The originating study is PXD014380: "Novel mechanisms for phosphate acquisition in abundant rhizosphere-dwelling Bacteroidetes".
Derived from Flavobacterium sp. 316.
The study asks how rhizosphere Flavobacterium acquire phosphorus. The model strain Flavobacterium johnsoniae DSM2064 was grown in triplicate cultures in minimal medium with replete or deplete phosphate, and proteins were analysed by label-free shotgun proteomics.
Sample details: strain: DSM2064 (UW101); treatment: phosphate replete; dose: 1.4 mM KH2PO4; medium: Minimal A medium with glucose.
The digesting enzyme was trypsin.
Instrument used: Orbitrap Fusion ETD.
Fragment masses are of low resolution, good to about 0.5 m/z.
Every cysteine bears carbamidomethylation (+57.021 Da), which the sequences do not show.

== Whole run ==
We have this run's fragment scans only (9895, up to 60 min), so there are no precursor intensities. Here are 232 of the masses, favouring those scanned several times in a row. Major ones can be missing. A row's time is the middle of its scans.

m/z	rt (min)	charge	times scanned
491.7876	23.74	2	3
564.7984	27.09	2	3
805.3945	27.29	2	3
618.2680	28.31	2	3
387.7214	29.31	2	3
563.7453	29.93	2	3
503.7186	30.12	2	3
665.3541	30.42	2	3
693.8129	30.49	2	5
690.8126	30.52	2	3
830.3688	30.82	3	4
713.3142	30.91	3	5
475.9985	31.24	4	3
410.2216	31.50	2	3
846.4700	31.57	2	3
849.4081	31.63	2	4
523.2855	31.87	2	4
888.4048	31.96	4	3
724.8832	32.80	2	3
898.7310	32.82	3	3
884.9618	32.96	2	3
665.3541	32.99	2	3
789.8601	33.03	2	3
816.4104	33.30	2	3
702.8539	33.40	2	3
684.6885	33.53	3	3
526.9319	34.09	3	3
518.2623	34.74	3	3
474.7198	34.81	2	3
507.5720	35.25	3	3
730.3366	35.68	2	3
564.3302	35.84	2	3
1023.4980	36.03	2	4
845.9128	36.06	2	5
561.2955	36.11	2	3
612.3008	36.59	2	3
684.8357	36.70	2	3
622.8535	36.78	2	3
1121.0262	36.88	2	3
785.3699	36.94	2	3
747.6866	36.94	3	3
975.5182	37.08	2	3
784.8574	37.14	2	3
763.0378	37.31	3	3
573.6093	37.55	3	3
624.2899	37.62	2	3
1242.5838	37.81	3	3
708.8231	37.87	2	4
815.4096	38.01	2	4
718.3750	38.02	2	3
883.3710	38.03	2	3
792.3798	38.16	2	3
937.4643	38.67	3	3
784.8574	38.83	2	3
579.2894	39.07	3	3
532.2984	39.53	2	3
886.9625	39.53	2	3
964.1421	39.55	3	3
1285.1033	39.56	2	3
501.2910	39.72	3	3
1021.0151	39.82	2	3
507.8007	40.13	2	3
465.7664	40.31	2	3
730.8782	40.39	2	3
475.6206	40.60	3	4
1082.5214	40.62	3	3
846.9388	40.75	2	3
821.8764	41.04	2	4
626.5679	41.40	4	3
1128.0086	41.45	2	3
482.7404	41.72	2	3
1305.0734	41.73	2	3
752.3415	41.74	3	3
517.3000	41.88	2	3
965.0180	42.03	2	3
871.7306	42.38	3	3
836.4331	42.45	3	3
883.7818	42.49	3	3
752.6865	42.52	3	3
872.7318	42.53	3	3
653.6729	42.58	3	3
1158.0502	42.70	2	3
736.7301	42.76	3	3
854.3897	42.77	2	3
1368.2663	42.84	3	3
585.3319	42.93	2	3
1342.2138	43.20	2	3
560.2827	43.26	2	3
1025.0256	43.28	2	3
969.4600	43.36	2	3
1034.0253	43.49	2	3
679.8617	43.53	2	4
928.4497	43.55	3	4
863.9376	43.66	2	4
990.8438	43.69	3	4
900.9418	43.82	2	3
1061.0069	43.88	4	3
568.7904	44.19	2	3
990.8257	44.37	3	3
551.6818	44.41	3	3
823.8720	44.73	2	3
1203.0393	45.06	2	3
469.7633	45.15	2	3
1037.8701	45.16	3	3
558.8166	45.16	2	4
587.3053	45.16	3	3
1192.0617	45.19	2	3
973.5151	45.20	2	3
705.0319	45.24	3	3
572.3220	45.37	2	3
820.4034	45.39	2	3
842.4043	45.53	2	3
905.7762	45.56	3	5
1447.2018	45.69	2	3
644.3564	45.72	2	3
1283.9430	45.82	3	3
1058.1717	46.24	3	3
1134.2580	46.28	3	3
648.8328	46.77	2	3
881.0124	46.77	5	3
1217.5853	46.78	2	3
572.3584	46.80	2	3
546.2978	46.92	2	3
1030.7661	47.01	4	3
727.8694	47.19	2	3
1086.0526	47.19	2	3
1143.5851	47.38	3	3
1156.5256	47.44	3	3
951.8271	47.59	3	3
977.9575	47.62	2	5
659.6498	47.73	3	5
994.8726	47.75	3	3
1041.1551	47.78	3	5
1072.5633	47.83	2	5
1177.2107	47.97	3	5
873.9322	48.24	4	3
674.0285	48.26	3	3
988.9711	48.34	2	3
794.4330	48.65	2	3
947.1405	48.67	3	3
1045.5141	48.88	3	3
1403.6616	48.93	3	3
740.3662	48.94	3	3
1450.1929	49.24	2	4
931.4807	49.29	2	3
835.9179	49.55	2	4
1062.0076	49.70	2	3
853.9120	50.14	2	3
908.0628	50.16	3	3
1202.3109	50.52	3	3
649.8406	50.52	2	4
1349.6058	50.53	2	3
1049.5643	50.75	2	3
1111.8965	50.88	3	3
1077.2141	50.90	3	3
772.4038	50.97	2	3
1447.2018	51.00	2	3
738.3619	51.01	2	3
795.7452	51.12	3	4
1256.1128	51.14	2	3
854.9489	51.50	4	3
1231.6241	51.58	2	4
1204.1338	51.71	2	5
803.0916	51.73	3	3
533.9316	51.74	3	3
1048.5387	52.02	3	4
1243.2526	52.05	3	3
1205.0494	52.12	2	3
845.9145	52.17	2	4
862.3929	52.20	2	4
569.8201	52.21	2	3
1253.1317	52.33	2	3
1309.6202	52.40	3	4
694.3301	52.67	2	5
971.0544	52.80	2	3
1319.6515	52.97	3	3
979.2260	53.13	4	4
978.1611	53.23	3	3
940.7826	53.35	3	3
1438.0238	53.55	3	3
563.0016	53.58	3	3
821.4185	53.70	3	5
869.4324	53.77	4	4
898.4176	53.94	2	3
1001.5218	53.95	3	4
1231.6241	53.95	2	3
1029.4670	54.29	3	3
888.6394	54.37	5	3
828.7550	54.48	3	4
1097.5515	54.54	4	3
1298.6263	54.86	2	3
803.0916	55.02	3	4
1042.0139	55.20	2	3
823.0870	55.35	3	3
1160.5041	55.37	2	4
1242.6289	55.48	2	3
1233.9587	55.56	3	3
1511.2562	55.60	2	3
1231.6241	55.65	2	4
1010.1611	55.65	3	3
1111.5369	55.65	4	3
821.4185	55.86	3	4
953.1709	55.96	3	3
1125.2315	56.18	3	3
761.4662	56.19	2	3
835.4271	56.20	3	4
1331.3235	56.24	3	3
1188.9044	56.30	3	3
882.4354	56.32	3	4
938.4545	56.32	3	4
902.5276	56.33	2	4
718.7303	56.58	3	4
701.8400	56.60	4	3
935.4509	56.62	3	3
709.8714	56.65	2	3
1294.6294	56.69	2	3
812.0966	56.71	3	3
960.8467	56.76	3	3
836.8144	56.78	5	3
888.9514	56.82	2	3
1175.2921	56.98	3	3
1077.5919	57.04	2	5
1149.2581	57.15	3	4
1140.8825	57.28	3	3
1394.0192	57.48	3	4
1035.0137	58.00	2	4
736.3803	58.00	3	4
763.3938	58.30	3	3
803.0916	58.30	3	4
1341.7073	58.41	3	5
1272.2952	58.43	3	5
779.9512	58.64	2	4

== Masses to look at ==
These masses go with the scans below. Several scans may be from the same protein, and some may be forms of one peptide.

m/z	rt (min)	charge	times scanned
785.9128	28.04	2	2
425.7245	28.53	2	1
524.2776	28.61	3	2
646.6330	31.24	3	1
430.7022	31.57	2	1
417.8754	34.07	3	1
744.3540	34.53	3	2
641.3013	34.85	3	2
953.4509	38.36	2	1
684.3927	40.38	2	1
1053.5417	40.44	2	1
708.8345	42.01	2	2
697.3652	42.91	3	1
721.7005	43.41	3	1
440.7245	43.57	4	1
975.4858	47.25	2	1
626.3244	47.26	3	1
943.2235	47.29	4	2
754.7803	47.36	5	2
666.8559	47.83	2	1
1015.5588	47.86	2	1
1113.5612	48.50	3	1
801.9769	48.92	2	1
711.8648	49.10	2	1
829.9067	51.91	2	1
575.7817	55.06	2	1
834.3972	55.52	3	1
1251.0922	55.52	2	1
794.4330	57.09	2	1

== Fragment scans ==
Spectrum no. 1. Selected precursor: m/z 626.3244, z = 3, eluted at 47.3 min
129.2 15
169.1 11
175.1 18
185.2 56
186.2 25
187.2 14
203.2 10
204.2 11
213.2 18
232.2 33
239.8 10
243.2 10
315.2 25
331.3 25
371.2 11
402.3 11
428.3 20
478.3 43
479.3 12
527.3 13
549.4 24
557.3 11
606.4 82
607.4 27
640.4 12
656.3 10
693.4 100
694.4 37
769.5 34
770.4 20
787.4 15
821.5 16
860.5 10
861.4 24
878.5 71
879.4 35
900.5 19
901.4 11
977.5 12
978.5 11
Likeliest peptide: VIGEQLEMVGQSGAFVGR (99%)
Annotation: y1 at 175.1, y2 at 232.2, y3 at 331.3, y4 at 478.3, y4++ at 239.8, y5 at 549.4, y6 at 606.4, y7 at 693.4, y8 at 821.5, y9 at 878.5, y10 at 977.5, b2 at 213.2, b5 at 527.3, b6 at 640.4, b7 at 769.5, b8 at 900.5, y9-H2O at 860.5, a2 at 185.2, a4 at 371.2, y4 isotope at 479.3, y6 isotope at 607.4, y7 isotope at 694.4, b7 isotope at 770.4, y9 isotope at 879.4, b8 isotope at 901.4

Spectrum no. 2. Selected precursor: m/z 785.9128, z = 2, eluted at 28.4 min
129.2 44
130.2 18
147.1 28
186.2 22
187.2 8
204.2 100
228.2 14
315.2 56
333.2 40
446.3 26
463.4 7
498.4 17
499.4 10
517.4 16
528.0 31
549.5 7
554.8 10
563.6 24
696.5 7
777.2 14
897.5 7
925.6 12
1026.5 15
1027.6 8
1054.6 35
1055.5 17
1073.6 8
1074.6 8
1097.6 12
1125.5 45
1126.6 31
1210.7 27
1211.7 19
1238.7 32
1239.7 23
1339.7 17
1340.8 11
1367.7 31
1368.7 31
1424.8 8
Likeliest peptide: VQNRPTTQEALEGK (99%)
Annotation: y1 at 147.1, y2 at 204.2, y3 at 333.2, y4 at 446.3, y5 at 517.4, y10 at 1073.6, b2 at 228.2, b4 at 498.4, b6 at 696.5, b8 at 925.6, b8++ at 463.4, b9 at 1054.6, b9++ at 528.0, b10 at 1125.5, b10++ at 563.6, b11 at 1238.7, b12 at 1367.7, b13 at 1424.8, y1-H2O at 129.2, y2-H2O at 186.2, y3-H2O at 315.2, a8 at 897.5, a9 at 1026.5, a10 at 1097.6, a11 at 1210.7, a12 at 1339.7, p-H2O++ at 777.2, b9 isotope at 1055.5, b10 isotope at 1126.6, b11 isotope at 1239.7, b12 isotope at 1368.7

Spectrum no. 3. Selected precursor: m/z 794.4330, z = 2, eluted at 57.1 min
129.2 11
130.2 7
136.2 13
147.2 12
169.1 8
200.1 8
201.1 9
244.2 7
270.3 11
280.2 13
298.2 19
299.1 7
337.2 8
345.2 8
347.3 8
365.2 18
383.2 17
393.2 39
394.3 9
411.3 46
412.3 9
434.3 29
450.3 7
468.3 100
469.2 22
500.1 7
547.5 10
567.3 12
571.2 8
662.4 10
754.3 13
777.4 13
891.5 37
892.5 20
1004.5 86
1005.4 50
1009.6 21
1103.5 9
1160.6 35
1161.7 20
Likeliest peptide: LNSLGVLNDDISSLK (98%)
Annotation: y1 at 147.2, y3 at 347.3, y4 at 434.3, y5 at 547.5, y6 at 662.4, y7 at 777.4, y8 at 891.5, y9 at 1004.5, y10 at 1103.5, y11 at 1160.6, y1-H2O at 129.2, b3-NH3 at 298.2, b4-NH3 at 411.3, b5-NH3 at 468.3, b6-NH3 at 567.3, a2 at 200.1, b4-NH3 isotope at 412.3, b5-NH3 isotope at 469.2, y8 isotope at 892.5, y9 isotope at 1005.4, y11 isotope at 1161.7

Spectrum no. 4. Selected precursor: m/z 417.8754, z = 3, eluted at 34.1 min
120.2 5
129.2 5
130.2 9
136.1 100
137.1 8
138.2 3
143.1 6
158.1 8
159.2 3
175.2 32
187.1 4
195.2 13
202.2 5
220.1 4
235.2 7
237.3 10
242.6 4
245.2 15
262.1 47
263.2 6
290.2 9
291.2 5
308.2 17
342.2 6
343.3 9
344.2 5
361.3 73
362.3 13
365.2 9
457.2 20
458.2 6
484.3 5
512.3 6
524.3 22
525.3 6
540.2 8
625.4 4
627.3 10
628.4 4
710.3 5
Likeliest peptide: no confident match

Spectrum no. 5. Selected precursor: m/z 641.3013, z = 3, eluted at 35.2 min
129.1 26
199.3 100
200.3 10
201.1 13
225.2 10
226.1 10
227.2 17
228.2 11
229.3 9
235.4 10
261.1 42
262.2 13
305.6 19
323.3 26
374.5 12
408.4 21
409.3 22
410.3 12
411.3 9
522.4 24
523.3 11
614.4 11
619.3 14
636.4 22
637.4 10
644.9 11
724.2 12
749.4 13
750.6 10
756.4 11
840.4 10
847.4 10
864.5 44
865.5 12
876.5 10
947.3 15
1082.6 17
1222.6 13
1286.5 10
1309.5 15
Likeliest peptide: IIANHSGM(+15.99)SMDINNFNK (95%)
Annotation: y2 at 261.1, y3 at 408.4, y4 at 522.4, y6 at 749.4, y7 at 864.5, y9 at 1082.6, b2 at 227.2, y1-H2O at 129.1, y7-NH3 at 847.4, a2 at 199.3, y5-NH3 or b6-NH3 at 619.3, y5 or b6 at 636.4, y7 isotope at 865.5

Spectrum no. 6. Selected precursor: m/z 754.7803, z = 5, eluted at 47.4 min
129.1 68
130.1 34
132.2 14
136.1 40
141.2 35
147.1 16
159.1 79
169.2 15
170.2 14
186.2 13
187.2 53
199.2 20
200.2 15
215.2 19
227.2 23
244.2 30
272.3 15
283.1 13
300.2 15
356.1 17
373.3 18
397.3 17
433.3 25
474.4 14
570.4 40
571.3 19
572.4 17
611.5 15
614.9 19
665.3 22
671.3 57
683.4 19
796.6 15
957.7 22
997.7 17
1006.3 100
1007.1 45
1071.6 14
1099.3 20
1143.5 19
Likeliest peptide: DGKPVNYQTGTIIWGEPGTNSQHAFFQLIHQGTK (90%)
Annotation: y1 at 147.1, y4 at 433.3, y5 at 570.4, y6 at 683.4, y7 at 796.6, y9 at 1071.6, y18++ at 1006.3, y18+++ at 671.3, y20++ at 1099.3, b6 at 611.5, y1-H2O at 129.1, b3-H2O at 283.1, b11-H2O at 1143.5, y6-H2O or y18-H2O+++ at 665.3, y17++ or b18++ at 957.7, immonium Y at 136.1, immonium W at 159.1, y5 isotope at 571.3

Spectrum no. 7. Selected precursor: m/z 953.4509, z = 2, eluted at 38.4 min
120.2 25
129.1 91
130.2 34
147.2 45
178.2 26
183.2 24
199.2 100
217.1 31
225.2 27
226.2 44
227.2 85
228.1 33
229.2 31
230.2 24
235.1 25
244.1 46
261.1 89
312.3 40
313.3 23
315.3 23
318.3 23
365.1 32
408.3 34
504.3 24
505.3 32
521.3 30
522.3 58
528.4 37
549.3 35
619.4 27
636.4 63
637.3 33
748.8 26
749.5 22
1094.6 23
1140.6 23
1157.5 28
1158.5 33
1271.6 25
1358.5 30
Against scan 5, the neutral mass is about 15.99 Da lighter. The peaks in common include scan 5's b2, y2, y3, y4 and y6.
Likeliest peptide: IIANHSGMSMDINNFNK (99%)
Annotation: y1 at 147.2, y2 at 261.1, y3 at 408.3, y4 at 522.3, y6 at 749.5, b2 at 227.2, b5 at 549.3, b11 at 1157.5, y1-H2O at 129.1, y2-NH3 at 244.1, y4-H2O at 504.3, y4-NH3 at 505.3, b6-NH3 at 619.4, b11-NH3 at 1140.6, a2 at 199.2, a5 at 521.3, b6 or y5 at 636.4, immonium F at 120.2

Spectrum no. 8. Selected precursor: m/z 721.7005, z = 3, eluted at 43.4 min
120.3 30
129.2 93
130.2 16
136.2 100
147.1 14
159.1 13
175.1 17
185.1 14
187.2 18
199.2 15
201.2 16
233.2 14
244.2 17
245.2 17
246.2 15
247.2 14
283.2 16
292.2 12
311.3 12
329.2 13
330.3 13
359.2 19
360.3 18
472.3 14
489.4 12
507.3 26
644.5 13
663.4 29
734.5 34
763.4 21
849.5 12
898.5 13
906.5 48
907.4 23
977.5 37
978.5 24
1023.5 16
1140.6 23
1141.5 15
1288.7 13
Likeliest peptide: YKNEDLIFYAGDAGVFKGR (99%)
Annotation: y1 at 175.1, y3 at 360.3, y4 at 507.3, y6 at 663.4, y7 at 734.5, y8 at 849.5, y9 at 906.5, y10 at 977.5, y11 at 1140.6, y12++ at 644.5, b2 at 292.2, b6 at 763.4, b8 at 1023.5, y10++ or y4-H2O at 489.4, immonium Y at 136.2, y9 isotope at 907.4, y10 isotope at 978.5, y11 isotope at 1141.5

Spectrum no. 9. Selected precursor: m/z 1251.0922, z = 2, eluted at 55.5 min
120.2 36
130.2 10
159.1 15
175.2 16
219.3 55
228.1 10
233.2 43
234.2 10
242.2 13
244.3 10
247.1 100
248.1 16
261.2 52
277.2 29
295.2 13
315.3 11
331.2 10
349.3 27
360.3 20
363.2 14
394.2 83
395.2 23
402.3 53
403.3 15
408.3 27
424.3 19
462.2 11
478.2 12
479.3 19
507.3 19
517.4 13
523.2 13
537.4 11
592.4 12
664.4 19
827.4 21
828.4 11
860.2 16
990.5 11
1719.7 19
Likeliest peptide: FVFLFEPGTNSGNTYYFDNLR (99%)
Annotation: y1 at 175.2, y3 at 402.3, y4 at 517.4, y5 at 664.4, y6 at 827.4, y7 at 990.5, y15++ at 860.2, b2 at 247.1, b3 at 394.2, b4 at 507.3, a2 at 219.3, a4 at 479.3, b3 isotope at 395.2, y3 isotope at 403.3, y6 isotope at 828.4

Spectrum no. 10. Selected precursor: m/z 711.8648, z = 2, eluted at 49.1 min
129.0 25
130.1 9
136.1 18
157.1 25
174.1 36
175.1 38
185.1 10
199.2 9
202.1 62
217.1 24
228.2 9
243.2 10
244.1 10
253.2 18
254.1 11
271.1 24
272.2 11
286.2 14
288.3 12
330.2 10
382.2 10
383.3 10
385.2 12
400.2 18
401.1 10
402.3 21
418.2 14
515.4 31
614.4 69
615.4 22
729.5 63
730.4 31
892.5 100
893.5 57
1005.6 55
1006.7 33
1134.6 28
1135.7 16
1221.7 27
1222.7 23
Likeliest peptide: NSSELYDVLNIR (99%)
Annotation: y1 at 175.1, y2 at 288.3, y3 at 402.3, y4 at 515.4, y5 at 614.4, y6 at 729.5, y7 at 892.5, y8 at 1005.6, y9 at 1134.6, y10 at 1221.7, b2 at 202.1, b4 at 418.2, y1-H2O at 157.1, y3-NH3 at 385.2, b2-NH3 at 185.1, b3-H2O at 271.1, b4-H2O at 400.2, a2 at 174.1, immonium Y at 136.1, y5 isotope at 615.4, y6 isotope at 730.4, y7 isotope at 893.5, y8 isotope at 1006.7, y9 isotope at 1135.7, y10 isotope at 1222.7

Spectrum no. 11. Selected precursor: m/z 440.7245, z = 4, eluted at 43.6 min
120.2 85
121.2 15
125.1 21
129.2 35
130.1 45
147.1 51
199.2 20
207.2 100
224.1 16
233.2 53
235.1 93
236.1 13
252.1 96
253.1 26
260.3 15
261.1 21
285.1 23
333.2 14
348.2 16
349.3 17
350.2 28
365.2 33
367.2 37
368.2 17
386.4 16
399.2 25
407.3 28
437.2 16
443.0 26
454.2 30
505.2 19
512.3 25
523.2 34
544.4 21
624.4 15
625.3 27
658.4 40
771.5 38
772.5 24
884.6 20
Likeliest peptide: NHDSSTSFLLNHFLK (99%)
Annotation: y1 at 147.1, y2 at 260.3, y3 at 407.3, y4 at 544.4, y5 at 658.4, y6 at 771.5, y6++ at 386.4, y7 at 884.6, y7++ at 443.0, b2 at 252.1, b3 at 367.2, b4 at 454.2, b7++ at 365.2, y1-H2O at 129.2, b2-NH3 at 235.1, b3-NH3 at 350.2, b4-NH3 at 437.2, b5-H2O at 523.2, a2 at 224.1, immonium F at 120.2, y6 isotope at 772.5

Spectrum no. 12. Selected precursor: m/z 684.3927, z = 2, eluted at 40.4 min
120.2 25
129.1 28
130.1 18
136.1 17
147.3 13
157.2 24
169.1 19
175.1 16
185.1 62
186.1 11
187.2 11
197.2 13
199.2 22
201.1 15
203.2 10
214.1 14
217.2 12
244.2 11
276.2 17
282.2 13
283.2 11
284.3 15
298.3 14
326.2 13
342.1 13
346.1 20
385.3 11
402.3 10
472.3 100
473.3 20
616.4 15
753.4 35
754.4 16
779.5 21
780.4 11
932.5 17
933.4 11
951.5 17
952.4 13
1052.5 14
Likeliest peptide: LAVTTEPALPVEK (99%)
Annotation: y1 at 147.3, y2 at 276.2, y4 at 472.3, y7 at 753.4, b2 at 185.1, b3 at 284.3, b4 at 385.3, y1-H2O at 129.1, a2 at 157.2, y4 isotope at 473.3, y7 isotope at 754.4

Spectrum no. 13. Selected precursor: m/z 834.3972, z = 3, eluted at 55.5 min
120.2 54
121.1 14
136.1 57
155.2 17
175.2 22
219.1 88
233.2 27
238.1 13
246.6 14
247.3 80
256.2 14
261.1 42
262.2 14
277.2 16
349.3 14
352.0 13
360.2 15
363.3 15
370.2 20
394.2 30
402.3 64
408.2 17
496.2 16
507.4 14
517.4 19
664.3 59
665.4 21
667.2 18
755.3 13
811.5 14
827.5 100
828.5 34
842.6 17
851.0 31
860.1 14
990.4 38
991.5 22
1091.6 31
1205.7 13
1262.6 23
The same neutral mass as scan 9, at another charge and at about the same time. Shared peaks include that scan's b4, y1, y3, y4, y5, y6, y7 and y15++.
Likeliest peptide: FVFLFEPGTNSGNTYYFDNLR (99%)
Annotation: y1 at 175.2, y3 at 402.3, y4 at 517.4, y5 at 664.3, y6 at 827.5, y7 at 990.4, y8 at 1091.6, y9 at 1205.7, y10 at 1262.6, y14++ at 811.5, y15++ at 860.1, b2 at 247.3, b3 at 394.2, b4 at 507.4, y15-H2O++ at 851.0, a2 at 219.1, immonium F at 120.2, immonium Y at 136.1, y5 isotope at 665.4, y6 isotope at 828.5, y7 isotope at 991.5

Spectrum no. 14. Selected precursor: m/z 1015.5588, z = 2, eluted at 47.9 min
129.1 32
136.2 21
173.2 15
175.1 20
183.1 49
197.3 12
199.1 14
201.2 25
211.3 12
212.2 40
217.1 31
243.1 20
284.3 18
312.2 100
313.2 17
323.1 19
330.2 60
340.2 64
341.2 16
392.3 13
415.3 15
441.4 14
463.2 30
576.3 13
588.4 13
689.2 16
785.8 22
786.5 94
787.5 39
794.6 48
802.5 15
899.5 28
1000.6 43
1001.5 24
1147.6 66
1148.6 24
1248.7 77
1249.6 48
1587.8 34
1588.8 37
Likeliest peptide: LSEIPNKTFTLPLIAGCR (99%)
Annotation: y1 at 175.1, y3 at 392.3, y4 at 463.2, y5 at 576.3, y7 at 786.5, y8 at 899.5, y9 at 1000.6, y10 at 1147.6, y11 at 1248.7, y14 at 1587.8, y14++ at 794.6, b2 at 201.2, b3 at 330.2, b2-H2O at 183.1, b3-H2O at 312.2, a2 at 173.2, a4 at 415.3, y6 or y12++ at 689.2, y7 isotope at 787.5, y9 isotope at 1001.5, y10 isotope at 1148.6, y11 isotope at 1249.6, y14 isotope at 1588.8

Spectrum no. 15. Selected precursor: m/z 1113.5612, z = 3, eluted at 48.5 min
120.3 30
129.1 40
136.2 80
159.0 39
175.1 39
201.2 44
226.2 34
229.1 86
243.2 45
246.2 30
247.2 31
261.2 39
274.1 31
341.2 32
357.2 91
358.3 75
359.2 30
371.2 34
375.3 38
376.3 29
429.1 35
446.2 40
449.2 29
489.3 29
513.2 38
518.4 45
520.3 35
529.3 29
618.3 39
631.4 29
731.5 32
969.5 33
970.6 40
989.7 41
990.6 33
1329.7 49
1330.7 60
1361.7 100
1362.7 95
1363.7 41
Likeliest peptide: VEQYPYNATTNQQFILVSTGDGYYKIVAR (90%)
Annotation: y1 at 175.1, y2 at 246.2, y6++ at 375.3, y8 at 969.5, y12 at 1329.7, y24++ at 1361.7, b2 at 229.1, b3 at 357.2, b4 at 520.3, y6-H2O at 731.5, a2 at 201.2, immonium F at 120.3, immonium Y at 136.2

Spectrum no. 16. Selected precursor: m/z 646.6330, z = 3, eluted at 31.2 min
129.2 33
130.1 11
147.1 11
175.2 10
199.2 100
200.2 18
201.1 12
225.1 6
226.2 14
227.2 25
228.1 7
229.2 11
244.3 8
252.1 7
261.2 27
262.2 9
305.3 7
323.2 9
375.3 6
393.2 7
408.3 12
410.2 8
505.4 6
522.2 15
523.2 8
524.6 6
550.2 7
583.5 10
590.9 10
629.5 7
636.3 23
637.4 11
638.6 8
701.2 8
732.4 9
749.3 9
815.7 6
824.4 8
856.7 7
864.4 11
Compared with scan 5, this peptide measures about 16.00 Da heavier. Recurring here: that scan's b2, y2, y3, y4, y6 and y7.
Likeliest peptide: IIANHSGM(+15.99)SM(+15.99)DINNFNK (98%)
Annotation: y1 at 147.1, y2 at 261.2, y3 at 408.3, y4 at 522.2, y6 at 749.3, y6++ at 375.3, y7 at 864.4, y9++ at 550.2, b2 at 227.2, y1-H2O at 129.2, y6-NH3 at 732.4, a2 at 199.2, y5 or b6 at 636.3

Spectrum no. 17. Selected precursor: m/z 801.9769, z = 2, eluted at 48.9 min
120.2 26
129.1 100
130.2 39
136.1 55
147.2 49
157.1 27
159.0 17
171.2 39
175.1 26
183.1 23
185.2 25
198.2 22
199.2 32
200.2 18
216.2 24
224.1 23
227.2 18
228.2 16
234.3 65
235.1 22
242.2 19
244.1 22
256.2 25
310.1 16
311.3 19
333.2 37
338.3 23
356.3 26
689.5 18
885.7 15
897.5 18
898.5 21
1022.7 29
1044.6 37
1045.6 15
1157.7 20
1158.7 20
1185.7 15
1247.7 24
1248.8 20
Likeliest peptide: no peptide assigned

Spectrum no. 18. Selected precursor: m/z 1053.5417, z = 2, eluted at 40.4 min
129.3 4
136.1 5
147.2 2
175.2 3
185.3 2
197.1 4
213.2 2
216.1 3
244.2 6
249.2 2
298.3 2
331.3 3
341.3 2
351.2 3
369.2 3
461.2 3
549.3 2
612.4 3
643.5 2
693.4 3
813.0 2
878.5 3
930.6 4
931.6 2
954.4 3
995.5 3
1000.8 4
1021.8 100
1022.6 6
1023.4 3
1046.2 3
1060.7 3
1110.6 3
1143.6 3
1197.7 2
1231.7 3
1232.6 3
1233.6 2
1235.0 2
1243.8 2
Against scan 1, the neutral mass is about 229.12 Da heavier. Recurring here: scan 1's y1, y3, y5, y7 and y9.
Likeliest peptide: GRVIGEQLEM(+15.99)VGQSGAFVGR (90%)
Annotation: y1 at 175.2, y3 at 331.3, y5 at 549.3, y7 at 693.4, y9 at 878.5, b6 at 612.4, y4-NH3 at 461.2, b2-NH3 at 197.1

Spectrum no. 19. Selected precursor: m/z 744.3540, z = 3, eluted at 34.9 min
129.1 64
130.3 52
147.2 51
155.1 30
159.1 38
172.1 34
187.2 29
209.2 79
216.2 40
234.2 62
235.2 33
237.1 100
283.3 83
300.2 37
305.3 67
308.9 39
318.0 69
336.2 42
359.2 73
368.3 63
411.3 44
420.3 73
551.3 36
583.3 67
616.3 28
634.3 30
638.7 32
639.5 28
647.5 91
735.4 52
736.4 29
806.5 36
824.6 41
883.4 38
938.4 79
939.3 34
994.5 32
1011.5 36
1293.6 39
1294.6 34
Likeliest peptide: HVVNTTTANPGQQNWYDASK (99%)
Annotation: y1 at 147.2, y2 at 234.2, y3 at 305.3, y4 at 420.3, y5 at 583.3, y7 at 883.4, y8 at 1011.5, y11 at 1293.6, y11++ at 647.5, b2 at 237.1, b3 at 336.2, b5 at 551.3, b8 at 824.6, b9 at 938.4, y1-H2O at 129.1, b6-H2O at 634.3, b7-H2O at 735.4, b8-H2O at 806.5, a2 at 209.2, immonium W at 159.1, b9 isotope at 939.3, y11 isotope at 1294.6

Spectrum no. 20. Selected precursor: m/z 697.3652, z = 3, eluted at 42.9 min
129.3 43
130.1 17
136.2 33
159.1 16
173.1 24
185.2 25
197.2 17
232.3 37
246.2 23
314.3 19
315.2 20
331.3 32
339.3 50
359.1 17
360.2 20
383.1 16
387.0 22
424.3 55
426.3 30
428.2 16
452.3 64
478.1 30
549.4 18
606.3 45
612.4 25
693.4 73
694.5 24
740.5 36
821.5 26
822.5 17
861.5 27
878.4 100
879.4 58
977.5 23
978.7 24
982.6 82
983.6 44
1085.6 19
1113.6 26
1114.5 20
Compared with scan 18, this peptide measures about 16.00 Da lighter. The peaks in common include that scan's b6, y3, y5, y7 and y9.
Likeliest peptide: GRVIGEQLEMVGQSGAFVGR (99%)
Annotation: y2 at 232.3, y3 at 331.3, y4 at 478.1, y5 at 549.4, y6 at 606.3, y7 at 693.4, y8 at 821.5, y9 at 878.4, y10 at 977.5, b4 at 426.3, b6 at 612.4, b9 at 982.6, b10 at 1113.6, y3-NH3 at 314.3, y9-NH3 at 861.5, b2-NH3 at 197.2, y7 isotope at 694.5, y8 isotope at 822.5, y9 isotope at 879.4, b9 isotope at 983.6, b10 isotope at 1114.5

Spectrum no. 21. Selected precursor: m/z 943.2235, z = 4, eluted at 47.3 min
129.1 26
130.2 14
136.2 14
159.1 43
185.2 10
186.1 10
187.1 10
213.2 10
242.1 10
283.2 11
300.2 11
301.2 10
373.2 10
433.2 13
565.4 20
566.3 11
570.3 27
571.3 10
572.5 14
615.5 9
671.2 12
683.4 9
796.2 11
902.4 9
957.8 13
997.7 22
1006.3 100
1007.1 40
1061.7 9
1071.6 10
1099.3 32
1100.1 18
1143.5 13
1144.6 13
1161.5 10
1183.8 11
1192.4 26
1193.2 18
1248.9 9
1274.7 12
The same neutral mass as scan 6, in a different charge state and at about the same time. Recurring here: scan 6's y4, y5, y6, y9, y18++, y18+++ and y20++.
Likeliest peptide: DGKPVNYQTGTIIWGEPGTNSQHAFFQLIHQGTK (90%)
Annotation: y4 at 433.2, y5 at 570.3, y6 at 683.4, y9 at 1071.6, y18++ at 1006.3, y18+++ at 671.2, y20++ at 1099.3, y21++ at 1192.4, y22++ at 1248.9, b8 at 902.4, b11 at 1161.5, b12 at 1274.7, y1-H2O at 129.1, b3-H2O at 283.2, b11-H2O at 1143.5, b11-NH3 at 1144.6, y17++ or b18++ at 957.8, y19-H2O++ or b29-H2O+++ at 1061.7, immonium Y at 136.2, immonium W at 159.1, y5 isotope at 571.3

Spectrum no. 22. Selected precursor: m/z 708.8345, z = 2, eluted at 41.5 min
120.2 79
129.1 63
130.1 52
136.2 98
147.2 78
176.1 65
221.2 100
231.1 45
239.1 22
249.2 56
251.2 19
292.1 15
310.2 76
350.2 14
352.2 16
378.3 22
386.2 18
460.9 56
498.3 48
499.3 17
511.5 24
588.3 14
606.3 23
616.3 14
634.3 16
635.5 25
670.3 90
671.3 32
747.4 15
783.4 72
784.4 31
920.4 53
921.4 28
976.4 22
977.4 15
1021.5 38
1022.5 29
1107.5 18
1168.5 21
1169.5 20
Likeliest peptide: FTFTHLGDGMYK (99%)
Annotation: y1 at 147.2, y2 at 310.2, y4 at 498.3, y6 at 670.3, y7 at 783.4, y8 at 920.4, y8++ at 460.9, y9 at 1021.5, y9++ at 511.5, y10 at 1168.5, y11++ at 635.5, b2 at 249.2, b5 at 634.3, b6 at 747.4, b9 at 976.4, b10 at 1107.5, y1-H2O at 129.1, y2-H2O at 292.1, b2-H2O at 231.1, b3-H2O at 378.3, b5-H2O at 616.3, a2 at 221.2, a5 at 606.3, immonium Y at 136.2, y4 isotope at 499.3, y6 isotope at 671.3, y7 isotope at 784.4, y8 isotope at 921.4, b9 isotope at 977.4, y9 isotope at 1022.5

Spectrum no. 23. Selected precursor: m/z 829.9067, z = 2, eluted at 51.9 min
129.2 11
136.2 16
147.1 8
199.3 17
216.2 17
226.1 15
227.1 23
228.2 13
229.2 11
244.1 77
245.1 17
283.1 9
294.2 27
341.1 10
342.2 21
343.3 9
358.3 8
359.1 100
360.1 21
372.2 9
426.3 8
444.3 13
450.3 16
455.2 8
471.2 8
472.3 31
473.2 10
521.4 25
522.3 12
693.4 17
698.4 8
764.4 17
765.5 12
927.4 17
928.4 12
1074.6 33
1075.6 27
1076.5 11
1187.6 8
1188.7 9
Likeliest peptide: NEDLIFYAGDAGVFK (99%)
Annotation: y1 at 147.1, y2 at 294.2, y4 at 450.3, y5 at 521.4, y7 at 693.4, y8 at 764.4, y9 at 927.4, y10 at 1074.6, y11 at 1187.6, b2 at 244.1, b3 at 359.1, b4 at 472.3, y1-H2O at 129.2, b2-H2O at 226.1, b2-NH3 at 227.1, b3-H2O at 341.1, b3-NH3 at 342.2, b4-NH3 at 455.2, a2 at 216.2, a4 at 444.3, immonium Y at 136.2, b3 isotope at 360.1, b4 isotope at 473.2, y5 isotope at 522.3, y9 isotope at 928.4, y10 isotope at 1075.6

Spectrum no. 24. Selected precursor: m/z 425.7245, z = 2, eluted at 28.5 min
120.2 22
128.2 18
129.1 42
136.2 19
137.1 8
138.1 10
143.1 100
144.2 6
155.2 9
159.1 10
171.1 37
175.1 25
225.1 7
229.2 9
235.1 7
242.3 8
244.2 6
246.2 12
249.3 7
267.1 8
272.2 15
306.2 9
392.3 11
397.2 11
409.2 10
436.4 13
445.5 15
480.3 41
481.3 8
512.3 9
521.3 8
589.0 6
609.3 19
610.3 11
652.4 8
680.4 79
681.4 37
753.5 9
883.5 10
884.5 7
Likeliest peptide: AVAEAYAR (99%)
Annotation: y1 at 175.1, y2 at 246.2, y3 at 409.2, y4 at 480.3, y5 at 609.3, y6 at 680.4, b2 at 171.1, b3 at 242.3, y2-NH3 at 229.2, y3-NH3 at 392.3, b3-NH3 at 225.1, a2 at 143.1, immonium Y at 136.2, y4 isotope at 481.3, y6 isotope at 681.4

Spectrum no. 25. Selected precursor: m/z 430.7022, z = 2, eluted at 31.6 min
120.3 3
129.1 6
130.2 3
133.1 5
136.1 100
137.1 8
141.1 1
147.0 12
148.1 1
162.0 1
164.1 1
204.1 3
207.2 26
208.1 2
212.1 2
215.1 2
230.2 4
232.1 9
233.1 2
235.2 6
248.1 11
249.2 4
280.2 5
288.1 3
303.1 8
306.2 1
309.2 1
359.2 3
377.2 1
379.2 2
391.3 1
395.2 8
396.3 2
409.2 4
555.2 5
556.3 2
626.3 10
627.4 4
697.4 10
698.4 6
Likeliest peptide: YAACFTK (99%)
Annotation: y1 at 147.0, y2 at 248.1, y3 at 395.2, y4 at 555.2, y5 at 626.3, y6 at 697.4, b2 at 235.2, y1-H2O at 129.1, y2-H2O at 230.2, b3-H2O at 288.1, a2 at 207.2, y3 isotope at 396.3, y4 isotope at 556.3, y5 isotope at 627.4, y6 isotope at 698.4

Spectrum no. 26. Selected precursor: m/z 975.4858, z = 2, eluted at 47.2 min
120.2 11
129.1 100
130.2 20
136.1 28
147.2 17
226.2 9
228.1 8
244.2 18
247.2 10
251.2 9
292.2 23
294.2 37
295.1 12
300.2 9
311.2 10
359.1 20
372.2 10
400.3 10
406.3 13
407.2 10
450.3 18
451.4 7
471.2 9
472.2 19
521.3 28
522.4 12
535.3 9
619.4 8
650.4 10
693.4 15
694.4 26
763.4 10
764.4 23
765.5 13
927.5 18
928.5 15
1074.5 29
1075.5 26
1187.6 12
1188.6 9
Relative to scan 8, this peptide measures about 213.12 Da lighter. Shared peaks include that scan's b2 and b6. Moved by the same mass: that scan's y3 to 147.2 (y1 here), y4 to 294.2 (y2 here), y6 to 450.3 (y4 here), y7 to 521.3 (y5 here), y9 to 693.4 (y7 here).
Likeliest peptide: YKNEDLIFYAGDAGVFK (99%)
Annotation: y1 at 147.2, y2 at 294.2, y4 at 450.3, y5 at 521.3, y7 at 693.4, y8 at 764.4, y9 at 927.5, y10 at 1074.5, y11 at 1187.6, b2 at 292.2, b3 at 406.3, b4 at 535.3, b5 at 650.4, b6 at 763.4, y1-H2O at 129.1, y6-NH3 at 619.4, immonium F at 120.2, y5 isotope at 522.4, y8 isotope at 765.5, y11 isotope at 1188.6

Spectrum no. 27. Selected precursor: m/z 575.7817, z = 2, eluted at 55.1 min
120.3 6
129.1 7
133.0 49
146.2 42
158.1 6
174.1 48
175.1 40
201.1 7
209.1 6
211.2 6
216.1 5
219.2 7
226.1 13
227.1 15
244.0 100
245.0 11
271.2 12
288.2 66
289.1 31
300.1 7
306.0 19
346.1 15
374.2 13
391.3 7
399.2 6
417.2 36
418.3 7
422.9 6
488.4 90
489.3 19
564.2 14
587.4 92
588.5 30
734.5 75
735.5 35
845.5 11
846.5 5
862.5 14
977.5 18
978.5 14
Likeliest peptide: (+42.01)-MDQFVAEIR (99%)
Annotation: y1 at 175.1, y2 at 288.2, y3 at 417.2, y4 at 488.4, y5 at 587.4, y6 at 734.5, y7 at 862.5, y8 at 977.5, b1 at 174.1, b4 at 564.2, y1-NH3 at 158.1, y7-H2O++ at 422.9, a1 at 146.2, y2-NH3 or b2-H2O at 271.2, y7-NH3 or b7-H2O at 845.5, immonium F at 120.3, y3 isotope at 418.3, y5 isotope at 588.5, y6 isotope at 735.5, y8 isotope at 978.5

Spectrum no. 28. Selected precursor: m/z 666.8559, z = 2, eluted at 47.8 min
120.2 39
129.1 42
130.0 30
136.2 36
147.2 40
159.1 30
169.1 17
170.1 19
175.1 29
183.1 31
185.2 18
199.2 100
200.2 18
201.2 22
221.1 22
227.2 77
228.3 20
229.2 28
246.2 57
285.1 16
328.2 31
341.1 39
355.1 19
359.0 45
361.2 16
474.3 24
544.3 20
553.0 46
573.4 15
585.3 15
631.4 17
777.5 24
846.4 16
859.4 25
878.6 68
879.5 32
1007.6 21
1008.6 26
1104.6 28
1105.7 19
Likeliest peptide: IDPETGFVLDVK (99%)
Annotation: y1 at 147.2, y2 at 246.2, y3 at 361.2, y4 at 474.3, y5 at 573.4, y7 at 777.5, y8 at 878.6, y9 at 1007.6, y10 at 1104.6, y10++ at 553.0, b8 at 859.4, y1-H2O at 129.1, a2 at 201.2, a6 at 585.3, b2 or y2-NH3 at 229.2, immonium F at 120.2, y8 isotope at 879.5, y10 isotope at 1105.7

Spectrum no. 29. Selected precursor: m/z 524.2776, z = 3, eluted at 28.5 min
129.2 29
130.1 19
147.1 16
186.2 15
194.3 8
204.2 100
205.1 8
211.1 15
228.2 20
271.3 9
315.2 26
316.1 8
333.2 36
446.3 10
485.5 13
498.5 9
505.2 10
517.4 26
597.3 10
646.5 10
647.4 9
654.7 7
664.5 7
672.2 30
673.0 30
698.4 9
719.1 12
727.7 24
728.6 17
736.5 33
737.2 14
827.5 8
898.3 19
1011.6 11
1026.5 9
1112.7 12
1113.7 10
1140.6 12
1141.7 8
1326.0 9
Same neutral mass as scan 2, at another charge and at about the same time. The peaks in common include scan 2's b2, y1, y2, y3, y4 and y5.
Likeliest peptide: VQNRPTTQEALEGK (99%)
Annotation: y1 at 147.1, y2 at 204.2, y3 at 333.2, y4 at 446.3, y5 at 517.4, y6 at 646.5, y12++ at 672.2, y13++ at 736.5, b2 at 228.2, y1-H2O at 129.2, y2-H2O at 186.2, b2-NH3 at 211.1

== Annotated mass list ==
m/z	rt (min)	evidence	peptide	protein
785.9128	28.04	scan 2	VQNRPTTQEALEGK	Por secretion system C-terminal sorting domain-containing protein (A0ABY0M1U6)
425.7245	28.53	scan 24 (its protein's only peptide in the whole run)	AVAEAYAR	NAD(P)-dependent dehydrogenase, short-chain alcohol dehydrogenase family (A0ABY0M0X1) (rests on one peptide)
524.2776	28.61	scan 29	VQNRPTTQEALEGK	Por secretion system C-terminal sorting domain-containing protein (A0ABY0M1U6)
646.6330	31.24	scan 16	IIANHSGM(+15.99)SM(+15.99)DINNFNK	Por secretion system C-terminal sorting domain-containing protein (A0ABY0M1U6)
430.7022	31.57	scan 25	YAACFTK	Por secretion system C-terminal sorting domain-containing protein (A0ABY0M1U6)
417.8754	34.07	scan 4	unassigned	-
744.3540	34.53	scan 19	HVVNTTTANPGQQNWYDASK	Por secretion system C-terminal sorting domain-containing protein (A0ABY0M1U6)
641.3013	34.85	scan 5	IIANHSGM(+15.99)SMDINNFNK	Por secretion system C-terminal sorting domain-containing protein (A0ABY0M1U6)
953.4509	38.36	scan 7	IIANHSGMSMDINNFNK	Por secretion system C-terminal sorting domain-containing protein (A0ABY0M1U6)
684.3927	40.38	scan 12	LAVTTEPALPVEK	Por secretion system C-terminal sorting domain-containing protein (A0ABY0M1X5)
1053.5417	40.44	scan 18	GRVIGEQLEM(+15.99)VGQSGAFVGR	Por secretion system C-terminal sorting domain-containing protein (A0ABY0M1U6)
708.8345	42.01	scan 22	FTFTHLGDGMYK	Por secretion system C-terminal sorting domain-containing protein (A0ABY0M1U6)
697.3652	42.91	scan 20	GRVIGEQLEMVGQSGAFVGR	Por secretion system C-terminal sorting domain-containing protein (A0ABY0M1U6)
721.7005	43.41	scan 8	YKNEDLIFYAGDAGVFKGR	Por secretion system C-terminal sorting domain-containing protein (A0ABY0M1U6)
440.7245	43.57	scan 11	NHDSSTSFLLNHFLK	pgi
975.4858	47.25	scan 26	YKNEDLIFYAGDAGVFK	Por secretion system C-terminal sorting domain-containing protein (A0ABY0M1U6)
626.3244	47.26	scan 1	VIGEQLEMVGQSGAFVGR	Por secretion system C-terminal sorting domain-containing protein (A0ABY0M1U6)
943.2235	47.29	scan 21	DGKPVNYQTGTIIWGEPGTNSQHAFFQLIHQGTK	pgi
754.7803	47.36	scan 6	DGKPVNYQTGTIIWGEPGTNSQHAFFQLIHQGTK	pgi
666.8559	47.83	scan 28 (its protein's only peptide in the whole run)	IDPETGFVLDVK	queD (rests on one peptide)
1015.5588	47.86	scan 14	LSEIPNKTFTLPLIAGCR	Por secretion system C-terminal sorting domain-containing protein (A0ABY0M1U6)
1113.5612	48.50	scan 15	VEQYPYNATTNQQFILVSTGDGYYKIVAR	Por secretion system C-terminal sorting domain-containing protein (A0ABY0M1U6)
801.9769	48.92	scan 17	unassigned	-
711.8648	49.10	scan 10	NSSELYDVLNIR	Por secretion system C-terminal sorting domain-containing protein (A0ABY0M1X5)
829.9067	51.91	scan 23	NEDLIFYAGDAGVFK	Por secretion system C-terminal sorting domain-containing protein (A0ABY0M1U6)
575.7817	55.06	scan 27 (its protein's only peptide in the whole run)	(+42.01)-MDQFVAEIR	Microcystin-dependent protein (A0AAC9D682) (rests on one peptide)
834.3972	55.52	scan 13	FVFLFEPGTNSGNTYYFDNLR	Por secretion system C-terminal sorting domain-containing protein (A0ABY0M1X5)
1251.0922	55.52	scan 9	FVFLFEPGTNSGNTYYFDNLR	Por secretion system C-terminal sorting domain-containing protein (A0ABY0M1X5)
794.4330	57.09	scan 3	LNSLGVLNDDISSLK	Por secretion system C-terminal sorting domain-containing protein (A0ABY0M1U6)

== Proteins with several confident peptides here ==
- Scans 1, 2, 3, 5, 7, 8, 14, 15, 16, 18, 19, 20, 22, 23, 25, 26 and 29: 13 peptides of Por secretion system C-terminal sorting domain-containing protein (SAMN02927916_4105, A0ABY0M1U6, Flavobacterium anhuiense). These scans cover residues 95-119, 261-297, 301-314, 341-360, 455-469, 561-589 and 595-623 of its 882 residues.
- Scans 6, 11 and 21: 2 peptides of Glucose-6-phosphate isomerase (pgi, A0AAC9D3M2, Flavobacterium anhuiense). These scans cover residues 364-397 and 531-545 of its 547 residues.
- Scans 9, 10, 12 and 13: 3 peptides of Por secretion system C-terminal sorting domain-containing protein (SAMN02927916_4106, A0ABY0M1X5, Flavobacterium anhuiense). These scans cover residues 366-378, 422-433 and 869-889 of its 1316 residues.